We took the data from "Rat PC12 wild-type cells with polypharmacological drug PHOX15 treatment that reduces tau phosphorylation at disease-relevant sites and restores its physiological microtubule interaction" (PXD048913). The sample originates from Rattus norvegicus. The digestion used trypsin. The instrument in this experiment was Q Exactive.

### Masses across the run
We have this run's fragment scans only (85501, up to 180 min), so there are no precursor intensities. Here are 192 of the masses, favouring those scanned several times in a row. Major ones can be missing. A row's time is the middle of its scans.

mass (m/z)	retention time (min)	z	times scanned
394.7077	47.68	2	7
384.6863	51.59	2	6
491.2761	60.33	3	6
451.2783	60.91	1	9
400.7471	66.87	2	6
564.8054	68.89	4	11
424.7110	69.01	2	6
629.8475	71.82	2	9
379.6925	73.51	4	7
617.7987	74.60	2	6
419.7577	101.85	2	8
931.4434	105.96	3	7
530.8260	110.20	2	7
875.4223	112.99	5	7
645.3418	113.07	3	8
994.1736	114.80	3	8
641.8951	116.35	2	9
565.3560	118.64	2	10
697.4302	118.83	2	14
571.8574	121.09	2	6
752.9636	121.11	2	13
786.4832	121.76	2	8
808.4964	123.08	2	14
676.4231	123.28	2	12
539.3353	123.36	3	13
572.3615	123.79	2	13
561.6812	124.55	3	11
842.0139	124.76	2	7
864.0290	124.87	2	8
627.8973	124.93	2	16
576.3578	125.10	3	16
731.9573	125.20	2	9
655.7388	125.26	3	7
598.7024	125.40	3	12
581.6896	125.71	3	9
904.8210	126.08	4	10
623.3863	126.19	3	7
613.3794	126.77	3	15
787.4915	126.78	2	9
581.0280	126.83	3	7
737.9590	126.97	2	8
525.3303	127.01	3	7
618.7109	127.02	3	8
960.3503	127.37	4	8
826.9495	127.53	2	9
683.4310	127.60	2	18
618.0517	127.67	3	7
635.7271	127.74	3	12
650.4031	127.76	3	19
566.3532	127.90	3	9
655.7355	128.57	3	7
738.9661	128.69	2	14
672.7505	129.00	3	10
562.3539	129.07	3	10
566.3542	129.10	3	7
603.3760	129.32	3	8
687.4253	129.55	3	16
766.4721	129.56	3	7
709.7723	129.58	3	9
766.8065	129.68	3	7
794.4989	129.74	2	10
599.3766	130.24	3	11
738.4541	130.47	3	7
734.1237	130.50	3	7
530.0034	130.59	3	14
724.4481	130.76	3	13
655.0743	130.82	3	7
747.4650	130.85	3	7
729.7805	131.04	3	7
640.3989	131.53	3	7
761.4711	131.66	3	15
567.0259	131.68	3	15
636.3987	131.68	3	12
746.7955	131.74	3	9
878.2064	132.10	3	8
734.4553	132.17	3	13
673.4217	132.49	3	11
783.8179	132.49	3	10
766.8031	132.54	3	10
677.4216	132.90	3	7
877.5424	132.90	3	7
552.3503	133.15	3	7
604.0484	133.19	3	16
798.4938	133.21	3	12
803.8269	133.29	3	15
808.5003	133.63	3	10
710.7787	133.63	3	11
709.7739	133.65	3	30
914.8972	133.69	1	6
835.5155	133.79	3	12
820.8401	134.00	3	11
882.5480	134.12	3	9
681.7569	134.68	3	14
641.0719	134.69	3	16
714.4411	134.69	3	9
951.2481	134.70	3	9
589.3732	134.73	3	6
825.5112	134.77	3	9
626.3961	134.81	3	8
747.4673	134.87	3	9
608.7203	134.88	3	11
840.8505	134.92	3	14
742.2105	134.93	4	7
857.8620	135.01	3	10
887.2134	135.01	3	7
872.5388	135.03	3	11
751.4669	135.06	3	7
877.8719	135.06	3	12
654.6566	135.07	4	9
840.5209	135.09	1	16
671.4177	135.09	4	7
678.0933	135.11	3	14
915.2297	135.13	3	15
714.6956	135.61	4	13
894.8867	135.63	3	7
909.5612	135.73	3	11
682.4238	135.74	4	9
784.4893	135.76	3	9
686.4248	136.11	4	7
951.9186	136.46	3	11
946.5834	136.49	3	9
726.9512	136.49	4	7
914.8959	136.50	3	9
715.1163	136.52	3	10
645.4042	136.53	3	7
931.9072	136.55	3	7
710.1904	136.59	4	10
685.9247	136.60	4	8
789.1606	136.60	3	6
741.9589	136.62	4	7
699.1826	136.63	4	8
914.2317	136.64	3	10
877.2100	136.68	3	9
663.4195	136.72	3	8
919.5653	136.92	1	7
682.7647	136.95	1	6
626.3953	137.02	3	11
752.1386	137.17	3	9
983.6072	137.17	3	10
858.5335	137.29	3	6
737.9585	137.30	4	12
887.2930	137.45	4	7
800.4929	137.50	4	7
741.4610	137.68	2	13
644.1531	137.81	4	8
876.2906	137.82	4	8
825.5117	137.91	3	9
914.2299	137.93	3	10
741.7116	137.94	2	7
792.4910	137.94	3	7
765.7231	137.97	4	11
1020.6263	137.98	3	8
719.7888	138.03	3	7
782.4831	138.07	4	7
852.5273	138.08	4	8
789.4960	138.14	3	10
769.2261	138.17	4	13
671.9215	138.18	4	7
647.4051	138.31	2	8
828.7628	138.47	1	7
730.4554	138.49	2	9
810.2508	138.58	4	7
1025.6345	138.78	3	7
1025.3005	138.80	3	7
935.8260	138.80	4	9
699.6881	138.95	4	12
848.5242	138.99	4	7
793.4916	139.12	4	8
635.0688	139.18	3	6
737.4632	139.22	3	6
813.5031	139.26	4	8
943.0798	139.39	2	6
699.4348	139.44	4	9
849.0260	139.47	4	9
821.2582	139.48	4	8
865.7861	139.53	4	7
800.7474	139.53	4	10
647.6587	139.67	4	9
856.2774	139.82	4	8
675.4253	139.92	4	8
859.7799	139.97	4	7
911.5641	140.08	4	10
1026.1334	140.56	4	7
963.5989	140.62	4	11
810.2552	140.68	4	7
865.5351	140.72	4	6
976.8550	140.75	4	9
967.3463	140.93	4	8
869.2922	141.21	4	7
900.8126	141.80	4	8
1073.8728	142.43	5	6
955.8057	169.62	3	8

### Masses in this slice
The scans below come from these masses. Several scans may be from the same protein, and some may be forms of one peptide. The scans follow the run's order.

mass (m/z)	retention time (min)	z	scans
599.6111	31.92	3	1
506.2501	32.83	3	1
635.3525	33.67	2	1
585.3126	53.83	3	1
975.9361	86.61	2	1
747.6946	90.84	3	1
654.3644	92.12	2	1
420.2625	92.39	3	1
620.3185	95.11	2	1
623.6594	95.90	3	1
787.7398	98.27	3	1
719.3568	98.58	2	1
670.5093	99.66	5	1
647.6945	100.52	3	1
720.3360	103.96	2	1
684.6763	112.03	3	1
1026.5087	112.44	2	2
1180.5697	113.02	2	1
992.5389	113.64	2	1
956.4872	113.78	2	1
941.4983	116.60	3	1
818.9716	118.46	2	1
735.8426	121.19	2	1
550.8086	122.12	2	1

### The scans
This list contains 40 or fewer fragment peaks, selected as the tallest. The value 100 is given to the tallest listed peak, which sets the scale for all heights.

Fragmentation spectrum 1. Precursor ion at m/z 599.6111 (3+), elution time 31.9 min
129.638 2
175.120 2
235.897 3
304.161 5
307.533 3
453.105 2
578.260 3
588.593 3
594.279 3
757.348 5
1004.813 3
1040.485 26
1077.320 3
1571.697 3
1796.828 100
Matched peaks: 175.12: y_1+ +R, 304.16: y_2+ +E, 1040.49: y_8+, 578.26: y_9++ +D, 757.35: b_6+, 1796.83: prec+
Call: VRQEEDGRHQEEER
Assignment confidence: highly likely
Could also be: none close

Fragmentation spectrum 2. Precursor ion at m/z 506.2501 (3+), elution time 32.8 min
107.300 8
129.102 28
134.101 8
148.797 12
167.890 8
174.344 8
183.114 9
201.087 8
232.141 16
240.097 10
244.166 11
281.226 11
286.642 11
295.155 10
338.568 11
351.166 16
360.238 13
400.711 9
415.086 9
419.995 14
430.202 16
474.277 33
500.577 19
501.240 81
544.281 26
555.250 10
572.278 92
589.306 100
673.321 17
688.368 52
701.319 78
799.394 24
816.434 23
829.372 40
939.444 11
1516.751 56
Matched peaks: 232.14: y_2+ +GR, 360.24: y_3+ +K, 474.28: y_4+ +N, 589.31: y_5+ +D, 295.16: y_5++, 688.37: y_6+ +V, 816.43: y_7+ +Q, 544.28: y_10++ +AAE, 430.20: b_4+, 501.24: b_5+ +A, 572.28: b_6+ +A, 286.64: b_6++, 701.32: b_7+ +E, 351.17: b_7++, 829.37: b_8+ +Q, 799.39: y_7-NH3+, 555.25: b_6-NH3+, 673.32: a_7+, 500.58: prec-NH3+++, 1516.75: prec+, 201.09: int(AE)
Call: RESGAAEQVDNKGR
Assignment confidence: highly likely
Could also be: none close

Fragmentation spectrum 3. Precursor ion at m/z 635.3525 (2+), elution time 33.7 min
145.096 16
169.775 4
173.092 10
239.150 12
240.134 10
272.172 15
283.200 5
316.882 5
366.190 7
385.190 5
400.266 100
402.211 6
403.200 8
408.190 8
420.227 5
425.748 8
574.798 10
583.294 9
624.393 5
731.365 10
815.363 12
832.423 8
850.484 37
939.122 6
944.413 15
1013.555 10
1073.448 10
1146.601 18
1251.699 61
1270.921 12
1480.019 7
Matched peaks: 624.39: y_5+, 850.48: y_7+ +PE, 425.75: y_7++, 1013.56: y_8+ +Y, 420.23: b_3+ +QKY, 239.15: b_2-H2O+, 240.13: b_2-NH3+, 402.21: b_3-H2O+, 403.20: b_3-NH3+
Call: QKYPEHAIRK
Assignment confidence: highly likely
Could also be: none close
Likely also present: TAQRDNEEETTDDPRK, charge 3, m/z 635.62; its peaks: 173.09: b_2+, 400.27: y_3+, 731.37: y_6+, 815.36: b_7+, 1073.45: b_9+

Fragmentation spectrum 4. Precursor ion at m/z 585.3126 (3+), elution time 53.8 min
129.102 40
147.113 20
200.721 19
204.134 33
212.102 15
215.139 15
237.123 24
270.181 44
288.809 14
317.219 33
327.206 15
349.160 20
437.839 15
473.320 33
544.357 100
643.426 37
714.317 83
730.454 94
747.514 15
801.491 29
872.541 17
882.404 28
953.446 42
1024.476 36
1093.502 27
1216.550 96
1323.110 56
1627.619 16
Matched peaks: 147.11: y_1+ +K, 473.32: y_4+ +AVR, 544.36: y_5+ +A, 643.43: y_6+ +V, 730.45: y_7+ +S, 801.49: y_8+ +A, 872.54: y_9+ +A, 714.32: b_6+, 882.40: b_8+ +PA, 953.45: b_9+ +A, 1024.48: b_10+ +A, 129.10: y_1-H2O+, 1093.50: b_11-H2O+
Call: [+42.0106]-ASQNRDPAAASVAAVRK
Assignment confidence: almost certain
Could also be: none close

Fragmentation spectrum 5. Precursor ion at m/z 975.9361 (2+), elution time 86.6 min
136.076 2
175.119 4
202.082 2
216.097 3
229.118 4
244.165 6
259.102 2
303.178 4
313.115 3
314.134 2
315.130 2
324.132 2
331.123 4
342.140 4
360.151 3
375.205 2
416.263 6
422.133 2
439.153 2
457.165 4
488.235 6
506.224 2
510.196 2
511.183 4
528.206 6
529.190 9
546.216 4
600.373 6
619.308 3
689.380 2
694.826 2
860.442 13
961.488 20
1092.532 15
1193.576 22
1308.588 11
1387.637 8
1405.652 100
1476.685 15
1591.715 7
Matched peaks: 175.12: y_1+ +R, 303.18: y_2+ +Q, 416.26: y_3+ +L, 689.38: y_5+ +C[+57.0215]L, 860.44: y_7+ +GN, 961.49: y_8+ +T, 1092.53: y_9+ +M, 1193.58: y_10+ +T, 1308.59: y_11+ +D, 1405.65: y_12+ +P, 1476.69: y_13+ +A, 1591.72: y_14+ +D, 259.10: b_3+ +GSN, 360.15: b_4+ +T, 546.22: b_6+ +DA, 1387.64: y_12-H2O+, 694.83: y_12-NH3++, 342.14: b_4-H2O+, 457.17: b_5-H2O+, 528.21: b_6-H2O+, 529.19: b_6-NH3+, 202.08: int(SN), 216.10: int(NT), 313.12: int(NTD-H2O), 314.13: int(PDT), 331.12: int(NTD)
Call: GSNTDAPDTMTGNC[+57.0215]LLQR
Assignment confidence: almost certain
Could also be: none close

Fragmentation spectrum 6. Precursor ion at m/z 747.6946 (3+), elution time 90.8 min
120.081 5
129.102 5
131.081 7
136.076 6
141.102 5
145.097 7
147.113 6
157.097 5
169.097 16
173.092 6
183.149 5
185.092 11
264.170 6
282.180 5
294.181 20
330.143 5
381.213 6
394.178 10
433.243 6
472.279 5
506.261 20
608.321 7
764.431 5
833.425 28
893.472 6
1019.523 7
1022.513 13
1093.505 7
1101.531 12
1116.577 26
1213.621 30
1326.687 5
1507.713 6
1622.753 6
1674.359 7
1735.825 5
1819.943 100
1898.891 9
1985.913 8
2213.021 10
Matched peaks: 147.11: y_1+ +K, 294.18: y_2+ +F, 506.26: y_4+ +PD, 1507.71: y_14+, 1622.75: y_15+ +D, 1898.89: y_17+ +YL, 1985.91: y_18+ +S, 1735.83: b_17+, 129.10: y_1-H2O+, 131.08: a_2+, 120.08: Imm-F, 136.08: Imm-Y
Call: SAPSYLDSATRDPSTSVPDFK
Assignment confidence: highly likely
Could also be: none close
Likely also present: APLPPSVPSQFQAR, charge 2, m/z 747.91; its peaks: 169.10: b_2+, 282.18: b_3+, 833.43: y_7+, 1019.52: y_9+, 1116.58: y_10+, 1213.62: y_11+

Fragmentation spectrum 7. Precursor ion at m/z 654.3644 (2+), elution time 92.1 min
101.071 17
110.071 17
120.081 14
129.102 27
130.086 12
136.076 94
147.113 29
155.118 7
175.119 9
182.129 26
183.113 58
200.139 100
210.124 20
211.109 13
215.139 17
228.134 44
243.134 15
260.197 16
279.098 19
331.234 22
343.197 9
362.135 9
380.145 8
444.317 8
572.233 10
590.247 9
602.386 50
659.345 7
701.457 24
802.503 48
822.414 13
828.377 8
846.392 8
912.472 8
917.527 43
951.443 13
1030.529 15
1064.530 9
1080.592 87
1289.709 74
Matched peaks: 147.11: y_1+ +K, 260.20: y_2+ +L, 331.23: y_3+ +A, 444.32: y_4+ +I, 602.39: y_6+ +GT, 701.46: y_7+ +V, 802.50: y_8+ +T, 917.53: y_9+ +D, 1080.59: y_10+ +Y, 228.13: b_2+ +QV, 129.10: y_1-H2O+, 130.09: y_1-NH3+, 210.12: b_2-H2O+, 211.11: b_2-NH3+, 590.25: b_5-NH3+, 846.39: b_8-H2O+, 1030.53: b_10-H2O+, 101.07: a_1+, 200.14: a_2+, 215.14: int(TI), 279.10: int(YD), 343.20: int(GTIA), 362.14: int(YDT-H2O), 380.15: int(YDT), 136.08: Imm-Y
Call: QVYDTVGTIALK
Assignment confidence: almost certain
Could also be: none close

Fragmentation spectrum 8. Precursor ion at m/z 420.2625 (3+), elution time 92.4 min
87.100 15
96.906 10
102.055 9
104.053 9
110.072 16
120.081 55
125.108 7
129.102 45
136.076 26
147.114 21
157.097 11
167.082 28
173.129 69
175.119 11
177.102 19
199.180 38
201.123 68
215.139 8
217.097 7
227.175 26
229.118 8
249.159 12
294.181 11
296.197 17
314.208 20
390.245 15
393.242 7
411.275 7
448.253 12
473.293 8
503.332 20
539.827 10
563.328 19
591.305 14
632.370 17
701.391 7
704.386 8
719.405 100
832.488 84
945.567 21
Matched peaks: 147.11: y_1+ +K, 390.25: y_3+ +SR, 503.33: y_4+ +I, 632.37: y_5+ +E, 719.41: y_6+ +S, 832.49: y_7+ +L, 945.57: y_8+ +L, 473.29: y_8++, 201.12: b_2+ +LS, 314.21: b_3+ +L, 129.10: y_1-H2O+, 701.39: y_6-H2O+, 296.20: b_3-H2O+, 173.13: a_2+, 199.18: int(LL-CO), 227.18: int(LL), 102.06: Imm-E
Call: LSLLLSEISRK
Assignment confidence: almost certain
Could also be: none close

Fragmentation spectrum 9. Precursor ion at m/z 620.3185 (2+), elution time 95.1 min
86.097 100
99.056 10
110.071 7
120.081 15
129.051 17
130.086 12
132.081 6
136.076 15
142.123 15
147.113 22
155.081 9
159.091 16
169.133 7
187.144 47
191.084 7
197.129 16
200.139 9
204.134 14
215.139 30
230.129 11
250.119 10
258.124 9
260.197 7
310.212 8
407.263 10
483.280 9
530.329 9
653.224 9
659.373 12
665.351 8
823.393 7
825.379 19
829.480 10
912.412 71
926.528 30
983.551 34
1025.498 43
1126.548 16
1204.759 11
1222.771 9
Matched peaks: 147.11: y_1+ +K, 260.20: y_2+ +I, 407.26: y_3+ +F, 665.35: y_5+ +EE, 825.38: y_6+ +C[+57.0215], 912.41: y_7+ +S, 1025.50: y_8+ +L, 1126.55: y_9+ +T, 215.14: b_2+ +LT, 130.09: y_1-NH3+, 197.13: b_2-H2O+, 310.21: b_3-H2O+, 187.14: a_2+, 86.10: Imm-L/I, 120.08: Imm-F
Call: LTLSC[+57.0215]EEFIK
Assignment confidence: almost certain
Could also be: none close
Likely also present: AWGPGLEGGIVGK, charge 2, m/z 620.84; its peaks: 204.13: y_2+, 258.12: b_2+, 530.33: y_6+, 659.37: y_7+, 829.48: y_9+, 926.53: y_10+, 983.55: y_11+

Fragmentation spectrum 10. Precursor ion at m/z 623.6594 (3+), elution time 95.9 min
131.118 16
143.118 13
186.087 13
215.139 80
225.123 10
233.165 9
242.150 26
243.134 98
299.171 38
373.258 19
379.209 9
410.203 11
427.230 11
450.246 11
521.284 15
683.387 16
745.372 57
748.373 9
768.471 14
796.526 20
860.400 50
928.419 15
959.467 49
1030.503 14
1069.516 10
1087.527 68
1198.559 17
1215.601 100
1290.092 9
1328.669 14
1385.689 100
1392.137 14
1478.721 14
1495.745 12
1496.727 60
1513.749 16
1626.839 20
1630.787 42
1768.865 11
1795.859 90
Matched peaks: 379.21: y_3+ +FGR, 450.25: y_4+ +A, 521.28: y_5+ +A, 745.37: y_7+ +HS, 860.40: y_8+ +D, 959.47: y_9+ +V, 1030.50: y_10+ +A, 1087.53: y_11+ +G, 1328.67: y_13+ +IQ, 1385.69: y_14+ +G, 1513.75: y_15+ +Q, 1626.84: y_16+ +L, 243.13: b_2+ +LE, 1069.52: y_11-H2O+, 1198.56: y_12-NH3+, 1495.75: y_15-H2O+, 1496.73: y_15-NH3+, 748.37: y_15-H2O++, 225.12: b_2-H2O+, 215.14: a_2+, 186.09: int(QG), 242.15: int(LQ), 299.17: int(LQG), 427.23: int(QGIQ)
Call: LELQGIQGAVDHSAAFGR
Assignment confidence: almost certain
Could also be: none close

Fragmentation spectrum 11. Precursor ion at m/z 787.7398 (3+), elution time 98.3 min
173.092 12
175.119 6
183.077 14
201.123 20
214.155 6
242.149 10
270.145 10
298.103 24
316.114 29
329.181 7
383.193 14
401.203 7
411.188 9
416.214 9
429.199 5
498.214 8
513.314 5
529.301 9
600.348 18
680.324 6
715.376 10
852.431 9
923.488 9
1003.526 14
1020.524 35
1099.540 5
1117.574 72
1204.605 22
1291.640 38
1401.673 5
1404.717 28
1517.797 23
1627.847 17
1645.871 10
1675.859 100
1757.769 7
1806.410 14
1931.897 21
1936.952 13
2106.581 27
Matched peaks: 175.12: y_1+ +R, 513.31: y_4+ +PQL, 600.35: y_5+ +S, 715.38: y_6+ +D, 852.43: y_7+ +H, 1020.52: y_9+ +PA, 1117.57: y_10+ +P, 1204.61: y_11+ +S, 1291.64: y_12+ +S, 1404.72: y_13+ +L, 1517.80: y_14+ +I, 1645.87: y_15+ +Q, 923.49: y_17++ +SI, 316.11: b_3+ +EAD, 429.20: b_4+ +I, 1627.85: y_15-H2O+, 183.08: b_2-H2O+, 298.10: b_3-H2O+, 411.19: b_4-H2O+, 498.21: b_5-H2O+, 173.09: a_2+, 401.20: a_4+, 201.12: int(IS), 214.16: int(IQ-CO), 242.15: int(IQ), 329.18: int(SIQ), 416.21: int(SSIQ)
Call: EADISSIQILSSPPAHDSPQLR
Assignment confidence: almost certain
Could also be: none close

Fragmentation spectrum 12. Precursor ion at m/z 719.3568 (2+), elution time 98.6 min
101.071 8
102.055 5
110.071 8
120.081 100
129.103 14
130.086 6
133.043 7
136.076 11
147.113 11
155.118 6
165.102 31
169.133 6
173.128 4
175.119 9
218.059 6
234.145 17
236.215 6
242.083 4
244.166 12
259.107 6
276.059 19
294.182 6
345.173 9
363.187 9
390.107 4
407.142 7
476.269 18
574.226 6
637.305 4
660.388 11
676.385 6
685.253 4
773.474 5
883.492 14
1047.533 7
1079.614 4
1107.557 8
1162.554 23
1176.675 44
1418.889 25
Matched peaks: 147.11: y_1+ +K, 234.15: y_2+ +S, 363.19: y_3+ +E, 476.27: y_4+ +L, 660.39: y_6+ +AI, 773.47: y_7+ +L, 1047.53: y_9+ +NC[+57.0215], 129.10: y_1-H2O+, 130.09: y_1-NH3+, 345.17: y_3-H2O+, 637.31: y_11-NH3++, 259.11: b_2-NH3+, 390.11: int(DNC[+57.0215]), 101.07: Imm-Q, 102.06: Imm-E, 120.08: Imm-F, 133.04: Imm-C(cam)
Call: FQDNC[+57.0215]LAILESK
Assignment confidence: almost certain
Could also be: none close

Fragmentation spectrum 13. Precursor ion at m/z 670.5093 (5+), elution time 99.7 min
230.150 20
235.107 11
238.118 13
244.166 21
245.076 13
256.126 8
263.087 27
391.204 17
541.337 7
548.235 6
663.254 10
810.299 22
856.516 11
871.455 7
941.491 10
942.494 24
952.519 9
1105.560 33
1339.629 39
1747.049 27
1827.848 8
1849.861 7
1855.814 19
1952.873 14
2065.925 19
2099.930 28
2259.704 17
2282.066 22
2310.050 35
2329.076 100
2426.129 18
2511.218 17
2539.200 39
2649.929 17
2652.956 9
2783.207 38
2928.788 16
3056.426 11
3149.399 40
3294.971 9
Matched peaks: 263.09: y_2+ +DE, 810.30: y_7+, 230.15: b_2+ +TK, 1849.86: b_16+, 2329.08: b_20+, 2426.13: b_21+ +P, 2539.20: b_22+ +L, 245.08: y_2-H2O+, 2511.22: a_22+, 548.24: int(PTGYE)
Call: TKPFPWGDGNHTLFHNPHMNPLPTGYEDE
Assignment confidence: about even
Could also be: none close

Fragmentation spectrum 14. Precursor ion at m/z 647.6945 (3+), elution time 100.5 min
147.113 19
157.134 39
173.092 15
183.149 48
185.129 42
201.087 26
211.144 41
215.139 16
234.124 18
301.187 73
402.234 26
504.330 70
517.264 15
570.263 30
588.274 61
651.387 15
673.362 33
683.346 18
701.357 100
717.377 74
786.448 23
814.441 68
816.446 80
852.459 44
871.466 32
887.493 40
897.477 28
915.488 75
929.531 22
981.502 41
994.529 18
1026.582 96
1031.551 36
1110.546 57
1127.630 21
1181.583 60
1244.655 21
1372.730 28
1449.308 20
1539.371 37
Matched peaks: 147.11: y_1+ +K, 301.19: y_3+ +PG, 402.23: y_4+ +T, 517.26: y_5+ +D, 717.38: y_7+ +SL, 816.45: y_8+ +V, 929.53: y_9+ +L, 1026.58: y_10+ +P, 1127.63: y_11+ +T, 588.27: b_5+, 701.36: b_6+ +I, 814.44: b_7+ +L, 915.49: b_8+ +T, 570.26: b_5-H2O+, 683.35: b_6-H2O+, 897.48: b_8-H2O+, 994.53: b_9-H2O+, 673.36: a_6+, 786.45: a_7+, 887.49: a_8+, 183.15: int(PL-CO), 211.14: int(PL), 215.14: int(LT)
Call: RESQSILTPLVSLDTPGK
Assignment confidence: almost certain
Could also be: none close
Likely also present: IAEESNFPFIK, charge 2, m/z 647.84; its peaks: 185.13: b_2+, 651.39: y_5+, 852.46: y_7+, 981.50: y_8+, 1110.55: y_9+, 1181.58: y_10+

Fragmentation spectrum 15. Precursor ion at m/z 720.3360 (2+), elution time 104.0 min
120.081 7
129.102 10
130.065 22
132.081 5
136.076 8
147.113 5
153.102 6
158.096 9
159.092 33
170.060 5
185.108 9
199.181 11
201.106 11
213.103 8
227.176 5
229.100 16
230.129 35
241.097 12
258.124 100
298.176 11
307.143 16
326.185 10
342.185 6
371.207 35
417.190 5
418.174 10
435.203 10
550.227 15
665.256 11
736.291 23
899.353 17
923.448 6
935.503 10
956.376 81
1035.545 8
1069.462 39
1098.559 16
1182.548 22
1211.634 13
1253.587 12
Matched peaks: 147.11: y_1+ +K, 307.14: y_2+ +C[+57.0215], 435.20: y_3+ +Q, 550.23: y_4+ +D, 665.26: y_5+ +D, 736.29: y_6+ +A, 899.35: y_7+ +Y, 956.38: y_8+ +G, 1069.46: y_9+ +L, 1182.55: y_10+ +L, 1253.59: y_11+ +A, 258.12: b_2+ +WA, 371.21: b_3+ +L, 129.10: y_1-H2O+, 417.19: y_3-H2O+, 418.17: y_3-NH3+, 230.13: a_2+, 199.18: int(LL-CO), 227.18: int(LL), 136.08: Imm-Y, 159.09: Imm-W
Call: WALLGYADDQC[+57.0215]K
Assignment confidence: almost certain
Could also be: none close

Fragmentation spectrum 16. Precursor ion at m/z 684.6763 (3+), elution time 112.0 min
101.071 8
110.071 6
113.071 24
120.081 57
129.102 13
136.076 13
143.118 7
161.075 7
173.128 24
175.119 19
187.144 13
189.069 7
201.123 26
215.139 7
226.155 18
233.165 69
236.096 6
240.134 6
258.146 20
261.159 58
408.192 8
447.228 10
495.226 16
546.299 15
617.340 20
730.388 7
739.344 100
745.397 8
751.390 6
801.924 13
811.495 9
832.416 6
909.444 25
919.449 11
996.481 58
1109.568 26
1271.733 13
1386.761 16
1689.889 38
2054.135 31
Matched peaks: 175.12: y_1+ +R, 447.23: y_4+ +SNA, 546.30: y_5+ +V, 617.34: y_6+ +A, 745.40: y_7+ +Q, 832.42: y_8+ +S, 919.45: y_9+ +S, 143.12: a_2+, 101.07: Imm-Q, 120.08: Imm-F
Call: LGNDFMGLTLASSQAVSNAR
Assignment confidence: highly likely
Could also be: none close

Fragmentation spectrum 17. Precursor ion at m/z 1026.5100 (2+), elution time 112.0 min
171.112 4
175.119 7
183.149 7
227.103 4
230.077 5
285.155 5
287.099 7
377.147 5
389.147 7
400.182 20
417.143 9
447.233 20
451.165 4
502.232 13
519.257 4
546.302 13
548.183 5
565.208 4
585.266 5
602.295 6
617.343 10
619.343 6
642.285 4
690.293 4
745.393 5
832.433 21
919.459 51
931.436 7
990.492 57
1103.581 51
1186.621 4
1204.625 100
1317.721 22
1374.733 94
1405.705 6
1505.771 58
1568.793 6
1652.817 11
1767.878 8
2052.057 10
The same neutral mass as scan 16, in a different charge state and at about the same time. Recurring here: that scan's y_1+, y_4+, y_5+, y_6+, y_7+, y_8+ and y_9+.
Matched peaks: 175.12: y_1+ +R, 447.23: y_4+ +SNA, 546.30: y_5+ +V, 617.34: y_6+ +A, 745.39: y_7+ +Q, 832.43: y_8+ +S, 919.46: y_9+ +S, 990.49: y_10+ +A, 1103.58: y_11+ +L, 1204.63: y_12+ +T, 1317.72: y_13+ +L, 1374.73: y_14+ +G, 1505.77: y_15+ +M, 1652.82: y_16+ +F, 1767.88: y_17+ +D, 171.11: b_2+ +LG, 285.16: b_3+ +N, 400.18: b_4+ +D, 1186.62: y_12-H2O+, 931.44: b_9-H2O+, 230.08: int(ND), 287.10: int(GND), 377.15: int(NDF), 451.17: int(DFMG)
Call: LGNDFMGLTLASSQAVSNAR
Assignment confidence: almost certain
Could also be: none close

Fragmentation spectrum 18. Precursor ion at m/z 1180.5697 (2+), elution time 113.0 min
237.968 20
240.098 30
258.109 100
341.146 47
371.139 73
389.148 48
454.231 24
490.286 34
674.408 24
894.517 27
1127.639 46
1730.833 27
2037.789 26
Matched peaks: 490.29: y_4+, 674.41: y_6+ +LA, 1127.64: y_10+, 1730.83: y_16+, 258.11: b_2+ +EQ, 389.15: b_3+ +M, 240.10: b_2-H2O+, 371.14: b_3-H2O+, 341.15: int(PDQ), 454.23: int(PDQL)
Call: EQMIQGQDSSEPDQLLATLEK
Assignment confidence: highly likely
Could also be: none close

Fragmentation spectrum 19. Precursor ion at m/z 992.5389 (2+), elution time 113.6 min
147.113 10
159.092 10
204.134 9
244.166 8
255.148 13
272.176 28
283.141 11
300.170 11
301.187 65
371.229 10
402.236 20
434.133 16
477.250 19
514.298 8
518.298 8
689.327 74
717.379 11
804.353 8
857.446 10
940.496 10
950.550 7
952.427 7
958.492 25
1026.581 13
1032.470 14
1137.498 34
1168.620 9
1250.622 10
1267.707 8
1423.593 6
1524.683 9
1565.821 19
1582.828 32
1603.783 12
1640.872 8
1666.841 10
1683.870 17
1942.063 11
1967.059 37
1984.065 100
Matched peaks: nothing assigned
Call: unassigned

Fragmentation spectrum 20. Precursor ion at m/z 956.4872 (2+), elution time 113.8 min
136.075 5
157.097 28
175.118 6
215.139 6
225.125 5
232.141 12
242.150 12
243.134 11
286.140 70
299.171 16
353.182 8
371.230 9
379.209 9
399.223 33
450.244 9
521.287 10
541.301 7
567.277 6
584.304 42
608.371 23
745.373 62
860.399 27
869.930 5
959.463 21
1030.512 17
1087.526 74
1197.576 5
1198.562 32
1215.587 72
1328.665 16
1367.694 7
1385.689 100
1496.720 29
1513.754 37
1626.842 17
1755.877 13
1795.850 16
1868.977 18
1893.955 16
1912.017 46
Against scan 10, this peptide measures about 43.00 Da heavier. The peaks in common include that scan's y_8+, y_9+, y_10+, y_11+, y_13+, y_14+, y_15+ and y_16+. Shifted by that mass: scan 10's b_2+ to 286.14.
Matched peaks: 175.12: y_1+ +R, 232.14: y_2+ +G, 379.21: y_3+ +F, 450.24: y_4+ +A, 521.29: y_5+ +A, 745.37: y_7+ +HS, 860.40: y_8+ +D, 959.46: y_9+ +V, 1030.51: y_10+ +A, 1087.53: y_11+ +G, 1215.59: y_12+ +Q, 1328.67: y_13+ +I, 1385.69: y_14+ +G, 1513.75: y_15+ +Q, 1626.84: y_16+ +L, 1755.88: y_17+ +E, 157.10: b_1+ +[+43.0058]-L, 286.14: b_2+ +E, 399.22: b_3+ +L, 584.30: b_5+ +QG, 1197.58: y_12-H2O+, 1198.56: y_12-NH3+, 1367.69: y_14-H2O+, 1496.72: y_15-NH3+, 869.93: y_17-NH3++, 567.28: b_5-NH3+, 371.23: a_3+, 215.14: int(EL-CO), 225.13: int(EL-H2O), 242.15: int(LQ), 243.13: int(EL), 299.17: int(LQG)
Call: [+43.0058]-LELQGIQGAVDHSAAFGR
Assignment confidence: highly likely
Could also be: none close

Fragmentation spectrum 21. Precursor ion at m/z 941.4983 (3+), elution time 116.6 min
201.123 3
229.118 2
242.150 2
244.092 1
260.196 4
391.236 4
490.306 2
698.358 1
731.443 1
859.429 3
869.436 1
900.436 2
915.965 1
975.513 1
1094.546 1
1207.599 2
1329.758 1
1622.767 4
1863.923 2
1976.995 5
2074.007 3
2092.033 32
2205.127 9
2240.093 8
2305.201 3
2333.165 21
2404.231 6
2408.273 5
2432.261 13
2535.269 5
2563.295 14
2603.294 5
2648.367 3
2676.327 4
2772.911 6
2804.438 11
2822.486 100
Matched peaks: 260.20: y_2+ +LK, 391.24: y_3+ +M, 490.31: y_4+ +V, 731.44: y_6+ +IQ, 1329.76: y_11+, 2408.27: y_21+, 229.12: b_2+ +EV, 900.44: b_8+, 1622.77: b_15+, 1977.00: b_18+ +LLQ, 2092.03: b_19+ +D, 2205.13: b_20+ +I, 2333.17: b_21+ +Q, 2432.26: b_22+ +V, 2563.30: b_23+ +M, 2676.33: b_24+ +L, 859.43: b_16-H2O++, 915.97: b_17-H2O++, 2074.01: b_19-H2O+, 1094.55: b_20-NH3++, 1207.60: b_22-H2O++, 201.12: a_2+, 2404.23: a_22+, 2535.27: a_23+, 2648.37: a_24+, 242.15: int(LQ), 244.09: int(QD)
Call: EVADEVTRPRPAGDELLQDIQVMLK
Assignment confidence: almost certain
Could also be: none close

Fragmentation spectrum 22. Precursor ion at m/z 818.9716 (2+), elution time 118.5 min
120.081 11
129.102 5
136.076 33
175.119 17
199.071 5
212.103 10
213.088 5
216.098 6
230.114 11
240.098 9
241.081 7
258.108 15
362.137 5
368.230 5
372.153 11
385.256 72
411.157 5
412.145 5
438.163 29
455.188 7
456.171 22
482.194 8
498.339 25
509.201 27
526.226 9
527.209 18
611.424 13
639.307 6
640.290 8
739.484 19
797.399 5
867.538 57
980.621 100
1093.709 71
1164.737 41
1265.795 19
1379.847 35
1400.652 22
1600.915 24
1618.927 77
Matched peaks: 175.12: y_1+ +R, 385.26: y_3+ +PL, 498.34: y_4+ +L, 611.42: y_5+ +L, 739.48: y_6+ +Q, 867.54: y_7+ +Q, 980.62: y_8+ +L, 1093.71: y_9+ +I, 1164.74: y_10+ +A, 1265.80: y_11+ +T, 1379.85: y_12+ +N, 258.11: b_2+ +QE, 372.15: b_3+ +N, 368.23: y_3-NH3+, 240.10: b_2-H2O+, 241.08: b_2-NH3+, 455.19: b_4-H2O+, 456.17: b_4-NH3+, 526.23: b_5-H2O+, 527.21: b_5-NH3+, 639.31: b_6-H2O+, 640.29: b_6-NH3+, 230.11: a_2+, 216.10: int(NT)
Call: QENTAILQQLLPLR
Assignment confidence: almost certain
Could also be: none close

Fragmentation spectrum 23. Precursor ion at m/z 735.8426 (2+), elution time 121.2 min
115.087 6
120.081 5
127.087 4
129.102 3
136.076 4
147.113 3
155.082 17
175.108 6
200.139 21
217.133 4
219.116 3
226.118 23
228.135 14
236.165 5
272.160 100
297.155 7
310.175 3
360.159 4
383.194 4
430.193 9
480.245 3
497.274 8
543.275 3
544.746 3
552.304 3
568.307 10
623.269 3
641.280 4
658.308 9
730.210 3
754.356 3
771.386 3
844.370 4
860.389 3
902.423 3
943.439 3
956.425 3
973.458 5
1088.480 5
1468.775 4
Matched peaks: 147.11: y_1+ +K, 310.18: y_2+ +Y, 844.37: y_7+, 1088.48: y_9+ +PF, 544.75: y_9++, 383.19: b_4+, 480.25: b_5+ +P, 129.10: y_1-H2O+, 120.08: Imm-F, 136.08: Imm-Y
Call: [-17.0265]-QGLTPFAC[+57.0215]AMTYK
Assignment confidence: highly likely
Could also be: none close
Likely also present: NLSDIDLMAPQPGV, charge 2, m/z 735.37; its peaks: 175.11: y_2+, 228.14: b_2+, 272.16: y_3+, 430.19: b_4+, 497.27: y_5+, 543.28: b_5+, 568.31: y_6+, 658.31: b_6+, 771.39: b_7+, 902.42: b_8+

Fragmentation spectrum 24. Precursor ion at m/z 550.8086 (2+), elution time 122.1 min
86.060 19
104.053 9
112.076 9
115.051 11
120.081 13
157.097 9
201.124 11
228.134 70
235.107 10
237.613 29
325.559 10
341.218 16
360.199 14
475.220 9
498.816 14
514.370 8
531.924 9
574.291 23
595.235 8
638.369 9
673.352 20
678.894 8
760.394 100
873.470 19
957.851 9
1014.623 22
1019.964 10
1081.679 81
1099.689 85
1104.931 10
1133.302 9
Matched peaks: 360.20: y_3+ +NAR, 475.22: y_4+ +D, 574.29: y_5+ +V, 673.35: y_6+ +V, 760.39: y_7+ +S, 873.47: y_8+ +L, 115.05: b_1+ +[+43.0058]-A, 228.13: b_2+ +L, 341.22: b_3+ +L, 201.12: int(LS)
Call: [+43.0058]-ALLSVVDNAR
Assignment confidence: highly likely
Could also be: none close

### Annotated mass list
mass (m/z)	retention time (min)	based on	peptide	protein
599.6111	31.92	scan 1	VRQEEDGRHQEEER	Afdn
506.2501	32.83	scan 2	RESGAAEQVDNKGR	Ankfy1
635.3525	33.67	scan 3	QKYPEHAIRK	Mcm5
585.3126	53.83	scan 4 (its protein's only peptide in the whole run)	[+42.0106]-ASQNRDPAAASVAAVRK	Ube2c (rests on one peptide)
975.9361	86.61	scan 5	GSNTDAPDTMTGNC[+57.0215]LLQR	Ankfy1
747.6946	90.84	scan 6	SAPSYLDSATRDPSTSVPDFK	Ppp6r1
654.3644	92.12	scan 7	QVYDTVGTIALK	Nln
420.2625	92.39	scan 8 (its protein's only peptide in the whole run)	LSLLLSEISRK	Trip13 (rests on one peptide)
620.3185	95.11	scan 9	LTLSC[+57.0215]EEFIK	Ethe1
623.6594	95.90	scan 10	LELQGIQGAVDHSAAFGR	Glod4
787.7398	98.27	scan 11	EADISSIQILSSPPAHDSPQLR	Ppp6r1
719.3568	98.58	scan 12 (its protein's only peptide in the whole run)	FQDNC[+57.0215]LAILESK	Knstrn (rests on one peptide)
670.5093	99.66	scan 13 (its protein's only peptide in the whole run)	TKPFPWGDGNHTLFHNPHMNPLPTGYEDE (uncertain)	Cox6a1, if the peptide is right (rests on one peptide)
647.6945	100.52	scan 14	RESQSILTPLVSLDTPGK	Glod4
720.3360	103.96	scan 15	WALLGYADDQC[+57.0215]K	Glod4
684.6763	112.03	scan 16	LGNDFMGLTLASSQAVSNAR	Glod4
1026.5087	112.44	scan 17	LGNDFMGLTLASSQAVSNAR	Glod4
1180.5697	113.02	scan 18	EQMIQGQDSSEPDQLLATLEK	Ppp6r1
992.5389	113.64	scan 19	not assigned	-
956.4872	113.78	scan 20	[+43.0058]-LELQGIQGAVDHSAAFGR	Glod4
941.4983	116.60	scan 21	EVADEVTRPRPAGDELLQDIQVMLK	Mcm5
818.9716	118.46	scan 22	QENTAILQQLLPLR	Nln
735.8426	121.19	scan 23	[-17.0265]-QGLTPFAC[+57.0215]AMTYK	Ankfy1
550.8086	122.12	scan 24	[+43.0058]-ALLSVVDNAR	Pld3

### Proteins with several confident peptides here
- Scans 2, 5 and 23: 3 peptides of Ankyrin repeat and FYVE domain containing 1 (Ankfy1, A0A8I5Y6Q8). These scans cover residues 457-474, 846-858 and 869-882 of its 1179 residues.
- Scans 3 and 21: 2 peptides of DNA replication licensing factor MCM5 (Mcm5, A0ABK0M285). These scans cover residues 105-129 and 701-710 of its 752 residues.
- Scans 6, 11 and 18: 3 peptides of Protein phosphatase 6, regulatory subunit 1 (Ppp6r1, A0ABK0LTU6). These scans cover residues 251-271, 756-777 and 821-841 of its 886 residues.
- Scans 7 and 22: 2 peptides of Neurolysin, mitochondrial (Nln, P42676). These scans cover residues 70-81 and 274-287 of its 704 residues.
- Scans 10, 14, 15, 16, 17 and 20: 4 peptides of Glyoxalase domain-containing protein 4 (Glod4, Q5I0D1). These scans cover residues 82-101, 172-201 and 220-237 of its 298 residues.